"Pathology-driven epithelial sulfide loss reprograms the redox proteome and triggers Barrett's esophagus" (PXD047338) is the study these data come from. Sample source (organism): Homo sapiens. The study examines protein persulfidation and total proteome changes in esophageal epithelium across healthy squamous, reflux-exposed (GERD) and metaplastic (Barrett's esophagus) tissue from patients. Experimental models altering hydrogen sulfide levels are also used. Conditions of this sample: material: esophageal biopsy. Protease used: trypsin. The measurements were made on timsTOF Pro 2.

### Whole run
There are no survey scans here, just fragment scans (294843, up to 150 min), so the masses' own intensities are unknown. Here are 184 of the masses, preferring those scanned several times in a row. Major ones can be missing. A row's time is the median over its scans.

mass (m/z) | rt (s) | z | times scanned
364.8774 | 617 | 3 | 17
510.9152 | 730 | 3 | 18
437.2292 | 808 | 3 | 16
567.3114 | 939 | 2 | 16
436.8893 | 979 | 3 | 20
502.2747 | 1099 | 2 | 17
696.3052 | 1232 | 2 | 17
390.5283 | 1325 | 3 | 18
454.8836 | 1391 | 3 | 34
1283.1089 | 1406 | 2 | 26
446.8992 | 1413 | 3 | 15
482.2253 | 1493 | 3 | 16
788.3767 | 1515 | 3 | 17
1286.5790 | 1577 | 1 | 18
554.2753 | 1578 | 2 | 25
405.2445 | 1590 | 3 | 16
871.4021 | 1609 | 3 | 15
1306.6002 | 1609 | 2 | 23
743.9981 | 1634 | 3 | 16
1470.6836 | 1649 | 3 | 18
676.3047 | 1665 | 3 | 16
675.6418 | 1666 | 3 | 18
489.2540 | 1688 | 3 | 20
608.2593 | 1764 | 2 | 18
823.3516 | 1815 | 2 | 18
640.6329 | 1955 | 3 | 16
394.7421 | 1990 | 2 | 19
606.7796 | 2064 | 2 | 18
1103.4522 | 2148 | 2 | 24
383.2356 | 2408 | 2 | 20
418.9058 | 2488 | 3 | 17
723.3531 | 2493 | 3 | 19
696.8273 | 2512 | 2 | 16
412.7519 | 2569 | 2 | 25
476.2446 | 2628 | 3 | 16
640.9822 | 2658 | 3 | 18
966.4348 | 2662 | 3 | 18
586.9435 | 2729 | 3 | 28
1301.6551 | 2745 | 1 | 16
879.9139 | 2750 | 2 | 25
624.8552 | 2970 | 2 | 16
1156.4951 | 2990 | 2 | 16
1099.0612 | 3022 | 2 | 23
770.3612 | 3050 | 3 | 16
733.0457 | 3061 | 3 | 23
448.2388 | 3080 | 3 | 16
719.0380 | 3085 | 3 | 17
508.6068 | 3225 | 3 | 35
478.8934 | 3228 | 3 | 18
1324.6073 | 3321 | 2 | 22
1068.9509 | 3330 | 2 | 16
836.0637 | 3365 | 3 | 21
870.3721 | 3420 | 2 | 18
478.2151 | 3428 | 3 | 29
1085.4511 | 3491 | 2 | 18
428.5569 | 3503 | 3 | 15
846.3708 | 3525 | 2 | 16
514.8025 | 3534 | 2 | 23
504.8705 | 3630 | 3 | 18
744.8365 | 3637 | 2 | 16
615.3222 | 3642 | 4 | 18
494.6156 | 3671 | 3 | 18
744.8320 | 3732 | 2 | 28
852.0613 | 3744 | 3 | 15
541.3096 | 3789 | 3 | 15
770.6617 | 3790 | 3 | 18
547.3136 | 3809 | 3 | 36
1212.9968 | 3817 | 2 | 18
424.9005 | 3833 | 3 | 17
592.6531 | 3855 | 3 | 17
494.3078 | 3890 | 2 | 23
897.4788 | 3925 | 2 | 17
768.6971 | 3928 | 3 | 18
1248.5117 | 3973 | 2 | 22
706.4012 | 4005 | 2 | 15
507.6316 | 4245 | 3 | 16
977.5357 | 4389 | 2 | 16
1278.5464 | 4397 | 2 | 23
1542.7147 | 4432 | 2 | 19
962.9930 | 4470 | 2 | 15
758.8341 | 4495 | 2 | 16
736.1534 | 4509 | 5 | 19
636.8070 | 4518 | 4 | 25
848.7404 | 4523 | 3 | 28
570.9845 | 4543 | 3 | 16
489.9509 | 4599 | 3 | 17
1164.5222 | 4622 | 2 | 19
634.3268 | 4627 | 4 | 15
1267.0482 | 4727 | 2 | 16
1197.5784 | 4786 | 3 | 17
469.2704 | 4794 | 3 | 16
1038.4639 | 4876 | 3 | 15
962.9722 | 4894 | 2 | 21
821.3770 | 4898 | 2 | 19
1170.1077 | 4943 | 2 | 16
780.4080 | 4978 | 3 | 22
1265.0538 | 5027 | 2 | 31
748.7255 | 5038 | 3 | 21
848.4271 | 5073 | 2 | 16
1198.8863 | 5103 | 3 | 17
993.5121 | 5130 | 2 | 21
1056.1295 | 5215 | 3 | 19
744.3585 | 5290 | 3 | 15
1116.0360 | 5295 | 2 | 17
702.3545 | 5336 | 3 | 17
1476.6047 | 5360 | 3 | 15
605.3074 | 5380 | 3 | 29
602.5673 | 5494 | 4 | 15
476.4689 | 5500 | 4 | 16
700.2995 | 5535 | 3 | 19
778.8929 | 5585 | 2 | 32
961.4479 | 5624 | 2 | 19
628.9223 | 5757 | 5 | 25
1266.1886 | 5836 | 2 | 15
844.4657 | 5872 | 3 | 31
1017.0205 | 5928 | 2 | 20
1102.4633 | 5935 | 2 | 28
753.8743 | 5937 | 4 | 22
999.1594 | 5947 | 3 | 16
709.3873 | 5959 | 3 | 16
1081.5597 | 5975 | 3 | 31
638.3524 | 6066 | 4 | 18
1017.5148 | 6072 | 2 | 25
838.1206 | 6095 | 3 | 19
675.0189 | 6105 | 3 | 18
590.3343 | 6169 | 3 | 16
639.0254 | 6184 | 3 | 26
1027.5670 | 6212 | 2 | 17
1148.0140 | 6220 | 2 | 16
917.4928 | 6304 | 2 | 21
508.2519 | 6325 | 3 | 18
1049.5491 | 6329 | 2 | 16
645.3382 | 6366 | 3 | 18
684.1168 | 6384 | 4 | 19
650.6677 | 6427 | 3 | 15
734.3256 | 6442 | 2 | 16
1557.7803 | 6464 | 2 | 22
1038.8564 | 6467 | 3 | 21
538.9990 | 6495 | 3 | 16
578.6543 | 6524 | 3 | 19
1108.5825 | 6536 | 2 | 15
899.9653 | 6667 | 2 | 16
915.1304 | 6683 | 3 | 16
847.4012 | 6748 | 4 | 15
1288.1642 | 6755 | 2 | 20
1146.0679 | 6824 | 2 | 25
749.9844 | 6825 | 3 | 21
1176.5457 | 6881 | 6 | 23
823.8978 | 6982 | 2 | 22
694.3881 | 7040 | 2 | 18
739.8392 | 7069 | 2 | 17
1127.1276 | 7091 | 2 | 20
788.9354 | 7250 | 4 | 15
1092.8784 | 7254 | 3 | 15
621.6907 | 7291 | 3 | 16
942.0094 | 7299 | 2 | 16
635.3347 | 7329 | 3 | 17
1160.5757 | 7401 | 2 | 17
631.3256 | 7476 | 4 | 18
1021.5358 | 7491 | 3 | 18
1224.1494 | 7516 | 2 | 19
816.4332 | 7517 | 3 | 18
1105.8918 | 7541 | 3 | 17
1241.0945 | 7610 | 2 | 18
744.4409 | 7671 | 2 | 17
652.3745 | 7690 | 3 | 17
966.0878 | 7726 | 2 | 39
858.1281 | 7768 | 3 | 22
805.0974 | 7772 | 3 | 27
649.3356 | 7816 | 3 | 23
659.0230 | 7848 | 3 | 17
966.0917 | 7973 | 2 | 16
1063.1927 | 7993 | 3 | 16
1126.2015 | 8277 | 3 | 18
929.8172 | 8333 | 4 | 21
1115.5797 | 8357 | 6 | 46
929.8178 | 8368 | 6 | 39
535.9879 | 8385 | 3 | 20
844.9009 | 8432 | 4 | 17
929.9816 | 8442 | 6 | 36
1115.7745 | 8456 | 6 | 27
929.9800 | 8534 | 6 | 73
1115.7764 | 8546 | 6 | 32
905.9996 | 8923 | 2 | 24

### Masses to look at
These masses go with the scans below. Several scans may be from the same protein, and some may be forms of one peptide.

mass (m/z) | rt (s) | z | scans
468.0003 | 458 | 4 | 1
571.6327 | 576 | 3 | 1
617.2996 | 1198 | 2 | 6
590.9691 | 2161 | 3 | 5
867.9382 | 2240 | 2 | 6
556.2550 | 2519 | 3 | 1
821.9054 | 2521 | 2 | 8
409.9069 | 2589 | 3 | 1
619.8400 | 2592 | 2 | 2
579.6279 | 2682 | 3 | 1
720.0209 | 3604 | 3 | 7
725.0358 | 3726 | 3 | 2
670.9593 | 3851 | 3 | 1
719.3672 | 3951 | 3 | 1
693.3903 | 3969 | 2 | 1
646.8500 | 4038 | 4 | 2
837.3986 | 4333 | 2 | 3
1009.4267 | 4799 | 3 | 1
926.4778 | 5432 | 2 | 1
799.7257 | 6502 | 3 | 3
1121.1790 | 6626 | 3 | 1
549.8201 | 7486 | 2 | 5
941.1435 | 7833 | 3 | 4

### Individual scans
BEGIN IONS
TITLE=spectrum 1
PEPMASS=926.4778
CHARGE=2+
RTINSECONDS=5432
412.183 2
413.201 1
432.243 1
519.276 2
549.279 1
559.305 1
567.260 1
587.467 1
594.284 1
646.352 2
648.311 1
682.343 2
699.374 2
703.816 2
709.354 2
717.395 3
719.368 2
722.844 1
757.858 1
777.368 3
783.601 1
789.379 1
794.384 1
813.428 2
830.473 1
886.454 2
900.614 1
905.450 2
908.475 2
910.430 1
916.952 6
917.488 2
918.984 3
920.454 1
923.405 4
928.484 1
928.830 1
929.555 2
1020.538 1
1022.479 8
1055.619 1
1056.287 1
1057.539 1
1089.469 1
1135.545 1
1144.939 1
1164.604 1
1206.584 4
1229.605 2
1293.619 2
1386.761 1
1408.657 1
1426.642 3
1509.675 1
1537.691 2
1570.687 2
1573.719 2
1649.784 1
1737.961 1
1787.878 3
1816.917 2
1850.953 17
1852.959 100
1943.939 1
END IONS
Fragment matches:
| m/z | ion |
|---|---|
| 432.243 | y4 |
| 519.276 | y5 |
| 648.311 | y6 |
| 923.405 | y8 |
| 1022.479 | y9 |
| 1135.545 | y10 |
| 1206.584 | y11 |
| 1293.619 | y12 |
| 646.352 | b6 |
| 717.395 | b7 |
| 830.473 | b8 |
| 929.555 | b9 |
| 1537.691 | y14-NH3 |
| 1649.784 | y15-H2O |
| 699.374 | b7-H2O |
| 917.488 | p-H2O^2 |
Candidate peptides:
  LALFNSAIVM[+15.9949]QESGEVK (0.99)

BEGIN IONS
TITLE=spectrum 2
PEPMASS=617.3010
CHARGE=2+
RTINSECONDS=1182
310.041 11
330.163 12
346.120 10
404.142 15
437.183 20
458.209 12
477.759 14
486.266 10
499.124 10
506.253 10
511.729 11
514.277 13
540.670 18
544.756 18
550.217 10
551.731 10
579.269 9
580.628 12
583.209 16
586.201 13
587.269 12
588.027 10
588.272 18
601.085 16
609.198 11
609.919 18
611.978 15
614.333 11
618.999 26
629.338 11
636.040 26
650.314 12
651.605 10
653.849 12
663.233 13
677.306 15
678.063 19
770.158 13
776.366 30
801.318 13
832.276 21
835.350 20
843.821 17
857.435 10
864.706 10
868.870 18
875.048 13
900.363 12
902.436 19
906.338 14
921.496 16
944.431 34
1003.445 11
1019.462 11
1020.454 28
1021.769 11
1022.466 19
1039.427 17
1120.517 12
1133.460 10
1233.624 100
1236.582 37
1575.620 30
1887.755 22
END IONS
Fragment matches:
| m/z | ion |
|---|---|
| 514.277 | y4 |
| 677.306 | y5 |
| 776.366 | y6 |
| 1019.462 | y8 |
| 1120.517 | y9 |
| 330.163 | b3 |
| 944.431 | b8-H2O |
Candidate peptides:
  LTDQVM[+31.9898]QNPR (0.40)

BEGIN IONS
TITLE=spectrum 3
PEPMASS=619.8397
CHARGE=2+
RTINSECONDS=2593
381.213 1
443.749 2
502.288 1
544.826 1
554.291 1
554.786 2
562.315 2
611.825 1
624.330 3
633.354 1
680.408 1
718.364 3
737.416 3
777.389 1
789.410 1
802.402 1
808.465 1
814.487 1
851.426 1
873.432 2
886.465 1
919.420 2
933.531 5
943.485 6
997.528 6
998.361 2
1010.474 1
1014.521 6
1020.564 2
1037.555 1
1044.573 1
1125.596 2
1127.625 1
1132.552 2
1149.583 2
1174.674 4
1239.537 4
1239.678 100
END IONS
Fragment matches:
| m/z | ion |
|---|---|
| 381.213 | y3 |
| 624.330 | y5 |
| 737.416 | y6 |
| 997.528 | y8 |
| 1125.596 | y9 |
| 933.531 | y8-CH4SO |
| 554.291 | y9-H2O^2 |
| 554.786 | y9-NH3^2 |
Candidate peptides:
  LQM[+15.9949]ILKDYAK (0.90)

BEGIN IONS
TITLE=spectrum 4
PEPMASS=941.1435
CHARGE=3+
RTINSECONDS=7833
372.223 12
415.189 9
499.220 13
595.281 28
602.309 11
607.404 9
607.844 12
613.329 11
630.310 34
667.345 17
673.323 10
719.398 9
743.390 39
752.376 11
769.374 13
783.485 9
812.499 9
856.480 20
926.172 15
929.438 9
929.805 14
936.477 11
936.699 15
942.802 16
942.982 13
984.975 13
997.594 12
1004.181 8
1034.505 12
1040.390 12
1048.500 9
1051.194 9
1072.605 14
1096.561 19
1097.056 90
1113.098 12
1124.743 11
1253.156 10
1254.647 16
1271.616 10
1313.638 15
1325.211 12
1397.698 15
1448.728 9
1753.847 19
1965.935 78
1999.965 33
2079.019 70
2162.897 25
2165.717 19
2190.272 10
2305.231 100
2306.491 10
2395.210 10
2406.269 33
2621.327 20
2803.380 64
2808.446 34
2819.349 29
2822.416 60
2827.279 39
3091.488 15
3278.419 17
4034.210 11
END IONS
Fragment matches:
| m/z | ion |
|---|---|
| 372.223 | y3 |
| 997.594 | y9 |
| 1965.935 | y17 |
| 2079.019 | y18 |
| 1096.561 | y19^2 |
| 2305.231 | y20 |
| 2406.269 | y21 |
| 630.310 | b7 |
| 743.390 | b8 |
| 856.480 | b9 |
| 499.220 | b6-H2O |
| 602.309 | a7 |
Candidate peptides:
  GAADTTIILSDEDFM[+15.9949]EVVLGKLDPQK (0.90)

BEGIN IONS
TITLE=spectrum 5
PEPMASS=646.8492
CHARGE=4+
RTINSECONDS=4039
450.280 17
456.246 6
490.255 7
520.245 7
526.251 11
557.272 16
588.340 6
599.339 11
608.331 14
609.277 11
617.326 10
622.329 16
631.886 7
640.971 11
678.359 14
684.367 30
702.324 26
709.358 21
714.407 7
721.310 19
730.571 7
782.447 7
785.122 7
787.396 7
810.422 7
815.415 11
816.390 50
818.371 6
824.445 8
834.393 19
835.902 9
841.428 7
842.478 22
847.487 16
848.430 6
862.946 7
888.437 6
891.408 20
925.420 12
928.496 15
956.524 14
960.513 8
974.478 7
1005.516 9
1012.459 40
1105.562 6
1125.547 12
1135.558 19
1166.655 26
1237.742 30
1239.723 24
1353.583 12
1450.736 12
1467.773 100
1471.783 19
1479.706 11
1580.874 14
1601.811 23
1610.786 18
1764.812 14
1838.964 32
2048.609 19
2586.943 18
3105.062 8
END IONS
Fragment matches: no assignments
Candidate peptides: none found
Part of the spectrum fits: TDLEKDIISDTSGDFRK/3 at m/z 647.32, with y3 450.280, y5 622.329, y6 709.358, b7 815.415, b8 928.496, y10 1125.547

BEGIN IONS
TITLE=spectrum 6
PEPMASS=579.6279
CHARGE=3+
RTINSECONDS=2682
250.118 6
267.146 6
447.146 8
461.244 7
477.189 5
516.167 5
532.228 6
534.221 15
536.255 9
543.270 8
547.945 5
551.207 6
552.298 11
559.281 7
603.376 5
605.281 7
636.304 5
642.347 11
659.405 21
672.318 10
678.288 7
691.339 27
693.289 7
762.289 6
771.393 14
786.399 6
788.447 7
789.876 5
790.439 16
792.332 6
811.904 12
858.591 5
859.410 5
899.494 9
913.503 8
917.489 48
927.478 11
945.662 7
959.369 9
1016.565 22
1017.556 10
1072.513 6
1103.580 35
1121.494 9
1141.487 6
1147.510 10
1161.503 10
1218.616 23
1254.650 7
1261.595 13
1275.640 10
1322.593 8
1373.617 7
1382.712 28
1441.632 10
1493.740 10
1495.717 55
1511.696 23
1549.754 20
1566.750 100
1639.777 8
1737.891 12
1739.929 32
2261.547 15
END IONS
Fragment matches:
| m/z | ion |
|---|---|
| 659.405 | y6 |
| 788.447 | y7 |
| 917.489 | y8 |
| 1016.565 | y9 |
| 1103.580 | y10 |
| 552.298 | y10^2 |
| 1218.616 | y11 |
| 691.339 | y12^2 |
| 1495.717 | y13 |
| 1566.750 | y14 |
Candidate peptides:
  AVANYDSVEEGEKVVK (0.99)

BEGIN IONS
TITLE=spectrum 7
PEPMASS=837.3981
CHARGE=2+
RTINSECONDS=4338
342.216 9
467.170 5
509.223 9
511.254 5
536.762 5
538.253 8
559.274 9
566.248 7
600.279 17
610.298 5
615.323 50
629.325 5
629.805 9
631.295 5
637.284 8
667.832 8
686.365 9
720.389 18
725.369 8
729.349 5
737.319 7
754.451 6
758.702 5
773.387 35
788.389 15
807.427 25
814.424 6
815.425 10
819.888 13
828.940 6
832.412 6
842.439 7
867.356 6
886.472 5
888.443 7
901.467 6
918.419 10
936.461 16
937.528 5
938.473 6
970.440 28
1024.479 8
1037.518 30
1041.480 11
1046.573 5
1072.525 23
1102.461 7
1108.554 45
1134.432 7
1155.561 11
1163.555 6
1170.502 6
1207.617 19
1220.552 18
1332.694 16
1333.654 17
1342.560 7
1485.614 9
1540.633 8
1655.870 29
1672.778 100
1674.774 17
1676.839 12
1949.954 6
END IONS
Fragment matches:
| m/z | ion |
|---|---|
| 720.389 | y6 |
| 807.427 | y7 |
| 936.461 | y8 |
| 1037.518 | y9 |
| 1108.554 | y10 |
| 1207.617 | y11 |
| 467.170 | b4 |
| 566.248 | b5 |
| 637.284 | b6 |
| 867.356 | b8 |
| 538.253 | a5 |
Candidate peptides:
  YSSEVATESPLDFTK (0.90)

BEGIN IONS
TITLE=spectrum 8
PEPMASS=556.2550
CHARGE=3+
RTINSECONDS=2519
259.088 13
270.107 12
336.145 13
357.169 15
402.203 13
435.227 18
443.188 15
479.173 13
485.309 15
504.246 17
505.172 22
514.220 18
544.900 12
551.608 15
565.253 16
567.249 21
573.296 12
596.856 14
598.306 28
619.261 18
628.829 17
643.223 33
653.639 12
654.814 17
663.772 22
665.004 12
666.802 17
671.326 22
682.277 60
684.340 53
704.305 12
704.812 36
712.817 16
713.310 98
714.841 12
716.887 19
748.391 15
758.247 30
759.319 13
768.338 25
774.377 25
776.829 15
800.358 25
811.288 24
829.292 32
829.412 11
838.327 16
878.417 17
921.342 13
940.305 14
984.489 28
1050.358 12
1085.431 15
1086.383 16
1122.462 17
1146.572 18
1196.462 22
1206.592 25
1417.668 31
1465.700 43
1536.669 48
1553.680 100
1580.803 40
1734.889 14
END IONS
Fragment matches:
| m/z | ion |
|---|---|
| 504.246 | y4 |
| 643.223 | y5 |
| 758.247 | y6 |
| 829.292 | y7 |
| 479.173 | y8^2 |
| 663.772 | y11^2 |
| 713.310 | y12^2 |
| 1553.680 | y13 |
| 811.288 | y7-H2O |
| 940.305 | y8-NH3 |
| 1196.462 | y10-NH3 |
| 704.305 | y12-H2O^2 |
| 704.812 | y12-NH3^2 |
| 1536.669 | y13-NH3 |
| 768.338 | y13-H2O^2 |
| 443.188 | internal QQAD |
Candidate peptides:
  IQVLQQQADDAEER with an aluminium ion in place of three protons (+23.958 Da); the site is not settled (0.90)

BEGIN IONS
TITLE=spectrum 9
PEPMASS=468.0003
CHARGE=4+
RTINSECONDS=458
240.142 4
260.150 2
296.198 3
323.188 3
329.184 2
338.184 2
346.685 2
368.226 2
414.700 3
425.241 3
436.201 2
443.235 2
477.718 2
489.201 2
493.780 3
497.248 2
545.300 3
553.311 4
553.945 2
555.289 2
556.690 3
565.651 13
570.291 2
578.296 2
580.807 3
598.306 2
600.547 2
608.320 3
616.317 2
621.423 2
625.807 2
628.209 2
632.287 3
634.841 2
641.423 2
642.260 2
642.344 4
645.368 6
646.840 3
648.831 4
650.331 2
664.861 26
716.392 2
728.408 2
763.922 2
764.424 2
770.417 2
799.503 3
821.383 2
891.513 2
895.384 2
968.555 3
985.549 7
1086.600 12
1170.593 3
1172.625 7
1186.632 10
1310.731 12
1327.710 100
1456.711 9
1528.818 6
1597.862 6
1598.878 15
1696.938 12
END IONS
Fragment matches:
| m/z | ion |
|---|---|
| 645.368 | y6 |
| 323.188 | y6^2 |
| 985.549 | y9 |
| 329.184 | y9^3 |
| 1086.600 | y10 |
| 1327.710 | y13 |
| 443.235 | y13^3 |
| 728.408 | y14^2 |
| 763.922 | y15^2 |
| 1597.862 | y16 |
| 565.651 | y17^3 |
| 368.226 | internal PAAK |
| 764.424 | y15^2 13C |
Candidate peptides:
  SSPAAKPGSTPSRPSSAKR (0.90)

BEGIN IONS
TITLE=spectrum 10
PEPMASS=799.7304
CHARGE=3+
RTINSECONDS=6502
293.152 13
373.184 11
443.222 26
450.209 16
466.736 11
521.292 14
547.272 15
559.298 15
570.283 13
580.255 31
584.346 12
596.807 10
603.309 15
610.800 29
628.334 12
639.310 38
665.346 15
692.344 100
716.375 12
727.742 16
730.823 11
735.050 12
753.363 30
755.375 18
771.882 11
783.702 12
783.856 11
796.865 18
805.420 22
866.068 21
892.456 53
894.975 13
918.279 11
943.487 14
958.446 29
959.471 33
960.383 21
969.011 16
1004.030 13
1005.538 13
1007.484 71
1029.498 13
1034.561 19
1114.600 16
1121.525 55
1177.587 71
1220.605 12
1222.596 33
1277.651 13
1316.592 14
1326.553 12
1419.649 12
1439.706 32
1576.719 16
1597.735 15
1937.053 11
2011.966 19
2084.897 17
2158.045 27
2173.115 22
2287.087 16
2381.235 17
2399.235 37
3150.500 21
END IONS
Fragment matches:
| m/z | ion |
|---|---|
| 450.209 | y3 |
| 692.344 | y5 |
| 805.420 | y6 |
| 892.456 | y7 |
| 1007.484 | y8 |
| 1177.587 | y10 |
| 1439.706 | y12 |
| 443.222 | b4 |
| 958.446 | b9 |
| 1121.525 | b10 |
| 1220.605 | b11 |
| 610.800 | b11^2 |
| 639.310 | b12^2 |
| 753.363 | b14^2 |
| 943.487 | y8-CH4SO |
| 1029.498 | b19-H2O^2 |
Candidate peptides:
  NEKAPVDFGYVGIDSILEQM[+15.9949]R (0.99)

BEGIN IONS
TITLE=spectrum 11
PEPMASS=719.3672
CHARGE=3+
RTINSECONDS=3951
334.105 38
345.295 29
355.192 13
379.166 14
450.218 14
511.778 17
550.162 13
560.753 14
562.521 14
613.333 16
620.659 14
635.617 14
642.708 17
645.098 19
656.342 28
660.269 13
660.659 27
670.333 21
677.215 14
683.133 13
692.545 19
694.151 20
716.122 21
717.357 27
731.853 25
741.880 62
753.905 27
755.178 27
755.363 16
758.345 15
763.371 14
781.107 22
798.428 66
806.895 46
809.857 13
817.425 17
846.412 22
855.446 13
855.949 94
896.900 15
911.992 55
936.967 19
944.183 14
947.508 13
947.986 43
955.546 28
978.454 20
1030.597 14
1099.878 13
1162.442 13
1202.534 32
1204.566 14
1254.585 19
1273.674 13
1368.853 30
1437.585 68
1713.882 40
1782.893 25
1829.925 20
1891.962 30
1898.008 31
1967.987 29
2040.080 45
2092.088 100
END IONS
Fragment matches:
| m/z | ion |
|---|---|
| 656.342 | y11^2 |
| 741.880 | y13^2 |
| 798.428 | y14^2 |
| 855.446 | y15^2 |
| 911.992 | y16^2 |
| 947.508 | y17^2 |
| 334.105 | b3 |
| 1202.534 | b11 |
Candidate peptides:
  DM[+15.9949]ALNIGNEIDAQNPQIKR (0.90)

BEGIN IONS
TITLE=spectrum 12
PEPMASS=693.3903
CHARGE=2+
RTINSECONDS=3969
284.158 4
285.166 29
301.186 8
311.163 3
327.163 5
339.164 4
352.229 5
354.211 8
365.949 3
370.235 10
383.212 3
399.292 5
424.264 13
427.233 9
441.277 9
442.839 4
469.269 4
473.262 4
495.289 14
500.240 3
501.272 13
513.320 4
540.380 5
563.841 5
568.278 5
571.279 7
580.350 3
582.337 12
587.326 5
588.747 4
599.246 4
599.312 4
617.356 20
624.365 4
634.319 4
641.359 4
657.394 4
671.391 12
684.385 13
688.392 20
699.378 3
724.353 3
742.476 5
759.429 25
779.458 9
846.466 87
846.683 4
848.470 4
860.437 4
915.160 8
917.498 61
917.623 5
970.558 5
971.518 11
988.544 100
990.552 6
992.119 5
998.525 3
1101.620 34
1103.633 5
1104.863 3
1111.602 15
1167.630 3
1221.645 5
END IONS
Fragment matches:
| m/z | ion |
|---|---|
| 617.356 | y6 |
| 688.392 | y7 |
| 759.429 | y8 |
| 846.466 | y9 |
| 917.498 | y10 |
| 988.544 | y11 |
| 1101.620 | y12 |
| 469.269 | b5 |
| 301.186 | y3-H2O |
| 971.518 | y11-NH3 |
| 1221.645 | b14-H2O |
| 441.277 | a5 |
| 684.385 | p-H2O^2 |
Candidate peptides:
  GLNIAASAAVQAATK (0.99)

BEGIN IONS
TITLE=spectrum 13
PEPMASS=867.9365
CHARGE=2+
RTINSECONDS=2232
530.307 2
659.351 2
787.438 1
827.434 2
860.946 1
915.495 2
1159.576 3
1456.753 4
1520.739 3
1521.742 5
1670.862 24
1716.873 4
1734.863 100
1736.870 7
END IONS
Fragment matches:
| m/z | ion |
|---|---|
| 530.307 | y4 |
| 659.351 | y5 |
| 787.438 | y6 |
| 915.495 | y7 |
| 1159.576 | y9 |
| 1520.739 | y12 |
| 1734.863 | p |
| 1521.742 | y12 13C |
Candidate peptides:
  TITM[+15.9949]LDEQKEQLNR (0.90)

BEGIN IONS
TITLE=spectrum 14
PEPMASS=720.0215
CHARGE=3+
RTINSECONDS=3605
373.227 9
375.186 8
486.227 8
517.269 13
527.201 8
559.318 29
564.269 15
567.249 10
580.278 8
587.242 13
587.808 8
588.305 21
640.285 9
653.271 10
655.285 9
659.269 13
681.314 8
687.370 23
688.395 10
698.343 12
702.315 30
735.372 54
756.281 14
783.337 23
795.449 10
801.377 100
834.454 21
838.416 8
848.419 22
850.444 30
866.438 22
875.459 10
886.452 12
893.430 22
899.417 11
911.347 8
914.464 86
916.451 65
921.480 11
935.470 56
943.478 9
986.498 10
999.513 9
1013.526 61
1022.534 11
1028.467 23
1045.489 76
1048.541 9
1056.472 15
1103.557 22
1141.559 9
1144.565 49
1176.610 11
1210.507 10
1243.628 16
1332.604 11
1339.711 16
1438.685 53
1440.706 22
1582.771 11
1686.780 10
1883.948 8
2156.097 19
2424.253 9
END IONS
Fragment matches:
| m/z | ion |
|---|---|
| 559.318 | y5 |
| 687.370 | y6 |
| 916.451 | y8 |
| 1045.489 | y9 |
| 1144.565 | y10 |
| 1243.628 | y11 |
| 702.315 | b6 |
| 801.377 | b7 |
| 914.464 | b8 |
| 1013.526 | b9 |
| 899.417 | y8-NH3 |
| 1028.467 | y9-NH3 |
| 564.269 | y10-NH3^2 |
| 1339.711 | y12-NH3 |
| 848.419 | y15-H2O^2 |
Candidate peptides:
  M[+15.9949]AKPEEVLVVENDQGEVVR at M+1 (0.85)

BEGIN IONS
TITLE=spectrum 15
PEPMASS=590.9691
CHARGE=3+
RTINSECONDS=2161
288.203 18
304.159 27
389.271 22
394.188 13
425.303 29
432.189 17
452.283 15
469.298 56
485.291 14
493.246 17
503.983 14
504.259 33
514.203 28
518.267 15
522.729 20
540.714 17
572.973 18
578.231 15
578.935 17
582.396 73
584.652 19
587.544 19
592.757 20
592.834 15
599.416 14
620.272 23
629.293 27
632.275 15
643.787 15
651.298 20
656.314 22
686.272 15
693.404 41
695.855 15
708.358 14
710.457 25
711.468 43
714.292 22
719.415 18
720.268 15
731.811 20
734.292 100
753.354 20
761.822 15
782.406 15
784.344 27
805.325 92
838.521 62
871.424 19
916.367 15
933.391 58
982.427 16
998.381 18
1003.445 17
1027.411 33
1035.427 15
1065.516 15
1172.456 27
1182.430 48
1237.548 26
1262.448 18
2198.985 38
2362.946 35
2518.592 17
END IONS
Fragment matches:
| m/z | ion |
|---|---|
| 304.159 | y2 |
| 734.292 | y6 |
| 805.325 | y7 |
| 933.391 | y8 |
| 582.396 | b5 |
| 710.457 | b6 |
| 838.521 | b7 |
| 916.367 | y8-NH3 |
| 452.283 | b4-NH3 |
Candidate peptides:
  KIQVLQQQADDAEER (0.90)

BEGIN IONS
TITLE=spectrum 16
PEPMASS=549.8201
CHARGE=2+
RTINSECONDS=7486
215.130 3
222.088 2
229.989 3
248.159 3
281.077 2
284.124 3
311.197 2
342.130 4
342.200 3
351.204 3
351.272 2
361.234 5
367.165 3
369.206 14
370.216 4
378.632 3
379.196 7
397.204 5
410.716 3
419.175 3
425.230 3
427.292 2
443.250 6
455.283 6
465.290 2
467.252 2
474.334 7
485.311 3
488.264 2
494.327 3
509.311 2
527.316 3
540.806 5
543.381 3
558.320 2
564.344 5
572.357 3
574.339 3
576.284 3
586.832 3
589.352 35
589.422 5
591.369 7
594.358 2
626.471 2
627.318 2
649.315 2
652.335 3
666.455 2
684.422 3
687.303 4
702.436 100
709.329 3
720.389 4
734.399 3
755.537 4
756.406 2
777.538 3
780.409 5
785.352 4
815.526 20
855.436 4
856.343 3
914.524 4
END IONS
Fragment matches:
| m/z | ion |
|---|---|
| 574.339 | y5 |
| 702.436 | y6 |
| 815.526 | y7 |
| 485.311 | y9^2 |
| 284.124 | b3 |
| 397.204 | b4 |
| 684.422 | y6-H2O |
| 379.196 | b4-H2O |
| 540.806 | p-H2O^2 |
Candidate peptides:
  EGPLKVAQTR (0.85)

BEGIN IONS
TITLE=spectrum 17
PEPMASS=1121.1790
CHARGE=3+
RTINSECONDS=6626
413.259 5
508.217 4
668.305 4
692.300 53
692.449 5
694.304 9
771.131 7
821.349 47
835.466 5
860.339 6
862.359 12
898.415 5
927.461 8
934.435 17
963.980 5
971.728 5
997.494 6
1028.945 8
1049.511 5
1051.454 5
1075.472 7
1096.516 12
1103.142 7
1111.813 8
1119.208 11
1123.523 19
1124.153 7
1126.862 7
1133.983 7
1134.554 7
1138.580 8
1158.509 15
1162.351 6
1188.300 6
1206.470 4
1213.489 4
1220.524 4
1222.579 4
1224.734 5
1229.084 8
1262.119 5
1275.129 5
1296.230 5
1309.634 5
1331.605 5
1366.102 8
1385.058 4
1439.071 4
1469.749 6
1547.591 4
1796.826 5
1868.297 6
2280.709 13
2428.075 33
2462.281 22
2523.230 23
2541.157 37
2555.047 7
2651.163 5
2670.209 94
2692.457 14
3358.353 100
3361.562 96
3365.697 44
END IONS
Fragment matches:
| m/z | ion |
|---|---|
| 508.217 | y4 |
| 692.300 | y6 |
| 821.349 | y7 |
| 934.435 | y8 |
| 1134.554 | y10 |
| 898.415 | b15^2 |
| 2428.075 | b21 |
| 2541.157 | b22 |
| 2670.209 | b23 |
Candidate peptides:
  KTQQFFDEM[+15.9949]ADPDLLEESSSLLEPSEM[+15.9949]GR (0.60)

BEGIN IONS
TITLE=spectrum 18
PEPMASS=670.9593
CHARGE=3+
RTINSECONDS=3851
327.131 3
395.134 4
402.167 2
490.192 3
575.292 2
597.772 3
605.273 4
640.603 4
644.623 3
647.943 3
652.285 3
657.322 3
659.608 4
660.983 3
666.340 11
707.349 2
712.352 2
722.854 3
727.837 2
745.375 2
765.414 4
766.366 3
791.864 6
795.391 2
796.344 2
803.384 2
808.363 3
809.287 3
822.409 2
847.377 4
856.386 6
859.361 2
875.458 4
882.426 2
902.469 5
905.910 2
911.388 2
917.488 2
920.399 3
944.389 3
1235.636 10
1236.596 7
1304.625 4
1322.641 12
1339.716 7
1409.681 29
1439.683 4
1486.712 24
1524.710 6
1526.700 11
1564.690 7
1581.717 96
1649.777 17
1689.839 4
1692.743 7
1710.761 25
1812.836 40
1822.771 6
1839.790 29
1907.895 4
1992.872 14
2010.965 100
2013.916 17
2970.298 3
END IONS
Fragment matches:
| m/z | ion |
|---|---|
| 666.340 | y6 |
| 765.414 | y7 |
| 902.469 | y8 |
| 1322.641 | y12 |
| 1409.681 | y13 |
| 1524.710 | y14 |
| 1581.717 | y15 |
| 1710.761 | y16 |
| 1839.790 | y17 |
| 920.399 | y17^2 |
| 1304.625 | y12-H2O |
| 1564.690 | y15-NH3 |
| 1692.743 | y16-H2O |
| 847.377 | y16-NH3^2 |
| 1822.771 | y17-NH3 |
| 911.388 | y17-H2O^2 |
Candidate peptides:
  GNEEGDSSGFEHVFSGEVK (0.99)

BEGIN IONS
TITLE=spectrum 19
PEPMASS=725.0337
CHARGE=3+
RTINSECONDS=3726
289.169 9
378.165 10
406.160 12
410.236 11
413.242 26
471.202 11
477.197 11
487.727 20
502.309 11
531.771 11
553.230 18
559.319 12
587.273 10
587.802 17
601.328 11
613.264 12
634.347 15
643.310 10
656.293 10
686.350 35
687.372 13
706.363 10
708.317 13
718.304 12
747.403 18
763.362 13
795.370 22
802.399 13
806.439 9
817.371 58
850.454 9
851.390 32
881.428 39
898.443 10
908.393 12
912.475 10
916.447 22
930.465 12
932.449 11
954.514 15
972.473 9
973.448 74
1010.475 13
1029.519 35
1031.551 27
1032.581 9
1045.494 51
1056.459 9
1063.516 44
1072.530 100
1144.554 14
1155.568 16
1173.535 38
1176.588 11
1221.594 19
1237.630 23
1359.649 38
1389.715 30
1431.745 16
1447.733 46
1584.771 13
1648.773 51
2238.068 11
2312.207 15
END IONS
Fragment matches:
| m/z | ion |
|---|---|
| 559.319 | y5 |
| 687.372 | y6 |
| 802.399 | y7 |
| 916.447 | y8 |
| 1045.494 | y9 |
| 1144.554 | y10 |
| 718.304 | b6 |
| 817.371 | b7 |
| 930.465 | b8 |
| 1029.519 | b9 |
| 686.350 | b12^2 |
| 898.443 | y8-H2O |
Candidate peptides:
  M[+15.9949]AKP[+15.9949]EEVLVVENDQGEVVR (0.70)

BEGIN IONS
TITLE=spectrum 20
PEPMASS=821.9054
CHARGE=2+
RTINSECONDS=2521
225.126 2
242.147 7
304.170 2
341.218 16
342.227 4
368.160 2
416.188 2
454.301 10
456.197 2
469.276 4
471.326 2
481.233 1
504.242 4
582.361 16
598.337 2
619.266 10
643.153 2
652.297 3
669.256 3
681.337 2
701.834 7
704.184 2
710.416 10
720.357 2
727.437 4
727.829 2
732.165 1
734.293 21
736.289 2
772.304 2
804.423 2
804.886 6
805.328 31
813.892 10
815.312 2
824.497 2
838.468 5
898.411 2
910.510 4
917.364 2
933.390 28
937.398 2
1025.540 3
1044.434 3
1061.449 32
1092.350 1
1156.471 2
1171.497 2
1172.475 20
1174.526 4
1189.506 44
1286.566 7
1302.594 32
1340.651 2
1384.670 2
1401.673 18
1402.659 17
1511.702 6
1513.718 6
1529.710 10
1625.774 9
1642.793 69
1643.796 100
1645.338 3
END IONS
Relative to scan 8, this peptide measures about 23.95 Da lighter. Shared peaks include scan 8's y4. Shifted by that mass: that scan's y5 to 619.266, y6 to 734.293, y7 to 805.328, y13 to 1529.710.
Fragment matches:
| m/z | ion |
|---|---|
| 504.242 | y4 |
| 619.266 | y5 |
| 734.293 | y6 |
| 805.328 | y7 |
| 933.390 | y8 |
| 1061.449 | y9 |
| 1189.506 | y10 |
| 1302.594 | y11 |
| 1401.673 | y12 |
| 1529.710 | y13 |
| 242.147 | b2 |
| 341.218 | b3 |
| 454.301 | b4 |
| 582.361 | b5 |
| 710.416 | b6 |
| 838.468 | b7 |
| 1044.434 | y9-NH3 |
| 1171.497 | y10-H2O |
| 1172.475 | y10-NH3 |
| 1511.702 | y13-H2O |
| 225.126 | b2-NH3 |
| 1642.793 | p |
| 469.276 | internal QVLQ |
| 1643.796 | p 13C |
Candidate peptides:
  IQVLQQQADDAEER (0.99)

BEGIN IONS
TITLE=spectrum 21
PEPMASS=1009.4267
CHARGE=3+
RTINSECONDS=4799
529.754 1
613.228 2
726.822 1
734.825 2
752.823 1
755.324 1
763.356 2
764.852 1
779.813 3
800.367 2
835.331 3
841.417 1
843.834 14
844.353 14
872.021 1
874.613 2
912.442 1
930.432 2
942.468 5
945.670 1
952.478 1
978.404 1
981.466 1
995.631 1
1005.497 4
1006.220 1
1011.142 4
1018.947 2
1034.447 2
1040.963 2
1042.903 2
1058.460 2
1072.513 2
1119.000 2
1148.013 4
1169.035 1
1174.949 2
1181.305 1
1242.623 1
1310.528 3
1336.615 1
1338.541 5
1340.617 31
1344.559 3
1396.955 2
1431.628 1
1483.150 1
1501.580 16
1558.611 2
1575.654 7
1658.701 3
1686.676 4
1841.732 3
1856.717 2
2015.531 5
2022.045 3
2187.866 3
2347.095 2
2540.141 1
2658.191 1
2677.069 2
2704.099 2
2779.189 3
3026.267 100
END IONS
Fragment matches:
| m/z | ion |
|---|---|
| 841.417 | y6 |
| 942.468 | y7 |
| 1340.617 | y11 |
| 734.825 | y12^2 |
| 763.356 | y13^2 |
| 613.228 | b10^2 |
| 1338.541 | b11 |
| 1501.580 | b12 |
| 1558.611 | b13 |
| 779.813 | b13^2 |
| 1686.676 | b14 |
| 843.834 | b14^2 |
| 978.404 | b17^2 |
| 1042.903 | b18^2 |
| 1174.949 | b20^2 |
| 1431.628 | y24-NH3^2 |
| 835.331 | b14-NH3^2 |
| 1344.559 | b23-NH3^2 |
| 1310.528 | a11 |
| 3026.267 | p |
Candidate peptides:
  M[+15.9949]NEEM[+15.9949]RESEGLYGQPGDETYQDIFR (0.90)

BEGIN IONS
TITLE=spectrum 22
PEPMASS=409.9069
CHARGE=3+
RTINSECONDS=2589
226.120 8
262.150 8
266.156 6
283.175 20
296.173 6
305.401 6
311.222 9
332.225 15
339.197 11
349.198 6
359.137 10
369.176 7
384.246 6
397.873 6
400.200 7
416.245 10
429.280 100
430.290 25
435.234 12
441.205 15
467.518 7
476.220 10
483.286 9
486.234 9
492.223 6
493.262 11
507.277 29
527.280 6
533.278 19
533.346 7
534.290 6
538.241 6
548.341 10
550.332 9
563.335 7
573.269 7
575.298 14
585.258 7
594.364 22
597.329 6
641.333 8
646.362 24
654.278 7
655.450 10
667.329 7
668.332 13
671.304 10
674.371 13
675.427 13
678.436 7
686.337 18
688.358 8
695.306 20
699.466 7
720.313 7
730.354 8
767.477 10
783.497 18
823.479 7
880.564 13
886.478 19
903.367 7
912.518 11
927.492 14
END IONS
Fragment matches:
| m/z | ion |
|---|---|
| 332.225 | y3 |
| 429.280 | y4 |
| 655.450 | y6 |
| 783.497 | y7 |
| 880.564 | y8 |
| 573.269 | b5 |
| 668.332 | b6-H2O |
| 283.175 | internal PGK |
| 486.234 | internal LM[+15.9949]PQ |
Candidate peptides:
  SLM[+15.9949]PQIIPGKK (0.99)

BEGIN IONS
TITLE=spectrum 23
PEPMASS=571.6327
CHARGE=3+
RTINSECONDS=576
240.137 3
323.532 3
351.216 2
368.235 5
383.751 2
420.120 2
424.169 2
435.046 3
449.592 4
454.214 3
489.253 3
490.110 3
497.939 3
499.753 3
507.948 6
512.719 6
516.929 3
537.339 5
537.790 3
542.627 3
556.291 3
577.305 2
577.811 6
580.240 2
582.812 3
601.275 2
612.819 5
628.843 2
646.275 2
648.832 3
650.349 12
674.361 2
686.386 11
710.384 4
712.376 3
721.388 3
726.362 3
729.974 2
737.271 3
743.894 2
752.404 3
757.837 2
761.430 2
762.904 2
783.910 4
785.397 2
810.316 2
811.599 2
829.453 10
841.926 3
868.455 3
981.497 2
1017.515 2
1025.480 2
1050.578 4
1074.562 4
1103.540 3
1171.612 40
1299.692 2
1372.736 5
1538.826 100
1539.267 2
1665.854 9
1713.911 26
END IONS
Relative to scan 9, the neutral mass is about 156.10 Da lighter. Moved by the same mass, divided by the ion's charge: that scan's y9 to 829.453 (y8 here), y13 to 1171.612 (y12 here), y14^2 to 650.349 (y13^2 here).
Fragment matches:
| m/z | ion |
|---|---|
| 829.453 | y8 |
| 1017.515 | y10 |
| 1074.562 | y11 |
| 537.790 | y11^2 |
| 1171.612 | y12 |
| 1299.692 | y13 |
| 650.349 | y13^2 |
| 721.388 | y15^2 |
| 1538.826 | y16 |
| 542.627 | y17^3 |
| 981.497 | b11 |
| 612.819 | b13^2 |
| 783.910 | b17^2 |
| 577.305 | y12-H2O^2 |
| 712.376 | y15-H2O^2 |
Candidate peptides:
  SSPAAKPGSTPSRPSSAK (0.99)

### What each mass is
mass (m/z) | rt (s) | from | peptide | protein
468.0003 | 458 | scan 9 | SSPAAKPGSTPSRPSSAKR | MAPRE2
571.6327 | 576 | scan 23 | SSPAAKPGSTPSRPSSAK | MAPRE2
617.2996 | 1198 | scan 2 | LTDQVM[+31.9898]QNPR (only a guess) | NAP1L4, if the peptide is right
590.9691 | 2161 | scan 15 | KIQVLQQQADDAEER | TPM3 (or a close relative)
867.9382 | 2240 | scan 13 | TITM[+15.9949]LDEQKEQLNR | SNAP23
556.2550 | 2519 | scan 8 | IQVLQQQADDAEER, carrying an aluminium ion in place of three protons (+23.958 Da) at an undetermined site | TPM3 (or a close relative)
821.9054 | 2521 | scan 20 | IQVLQQQADDAEER | TPM3 (or a close relative)
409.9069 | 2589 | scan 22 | SLM[+15.9949]PQIIPGKK | TMTC3
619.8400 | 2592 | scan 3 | LQM[+15.9949]ILKDYAK | HSD17B4
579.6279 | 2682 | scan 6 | AVANYDSVEEGEKVVK | HSD17B4
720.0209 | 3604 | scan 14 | M[+15.9949]AKPEEVLVVENDQGEVVR at M+1 | XPO1
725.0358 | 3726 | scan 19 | M[+15.9949]AKP[+15.9949]EEVLVVENDQGEVVR (uncertain) | XPO1, if the peptide is right
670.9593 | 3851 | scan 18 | GNEEGDSSGFEHVFSGEVK | ENDOU
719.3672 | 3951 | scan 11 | DM[+15.9949]ALNIGNEIDAQNPQIKR | SNAP23
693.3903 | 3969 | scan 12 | GLNIAASAAVQAATK | REEP4
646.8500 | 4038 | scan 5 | unknown | -
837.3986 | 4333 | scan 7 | YSSEVATESPLDFTK | NOC3L
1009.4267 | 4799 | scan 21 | M[+15.9949]NEEM[+15.9949]RESEGLYGQPGDETYQDIFR | ACAP2
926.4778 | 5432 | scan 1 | LALFNSAIVM[+15.9949]QESGEVK | TMTC3
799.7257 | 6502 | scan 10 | NEKAPVDFGYVGIDSILEQM[+15.9949]R | SEPTIN9
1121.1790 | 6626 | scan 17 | KTQQFFDEM[+15.9949]ADPDLLEESSSLLEPSEM[+15.9949]GR (uncertain) | ATP6V0A1, if the peptide is right
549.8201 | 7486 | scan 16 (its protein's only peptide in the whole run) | EGPLKVAQTR | TEKT5 (rests on one peptide)
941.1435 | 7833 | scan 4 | GAADTTIILSDEDFM[+15.9949]EVVLGKLDPQK | HSD17B4

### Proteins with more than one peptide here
- Scans 1 and 22: 2 peptides of Protein O-mannosyl-transferase TMTC3 (TMTC3, Q6ZXV5). These scans cover residues 508-518 and 633-649 of its 915 residues.
- Scans 3, 4 and 6: 3 peptides of Peroxisomal multifunctional enzyme type 2 (HSD17B4, P51659). These scans cover residues 69-84, 682-707 and 726-735 of its 736 residues.
- Scans 8, 15 and 20: 2 peptides of Isoform 2 of Tropomyosin alpha-3 chain (TPM3, P06753-2). These scans cover residues 13-27 of its 248 residues. Each could also come from a close relative.
- Scans 9 and 23: 2 peptides of Microtubule-associated protein RP/EB family member 2 (MAPRE2, Q15555). These scans cover residues 208-226 of its 327 residues.
- Scans 11 and 13: 2 peptides of Synaptosomal-associated protein 23 (SNAP23, O00161). These scans cover residues 41-54 and 168-186 of its 211 residues.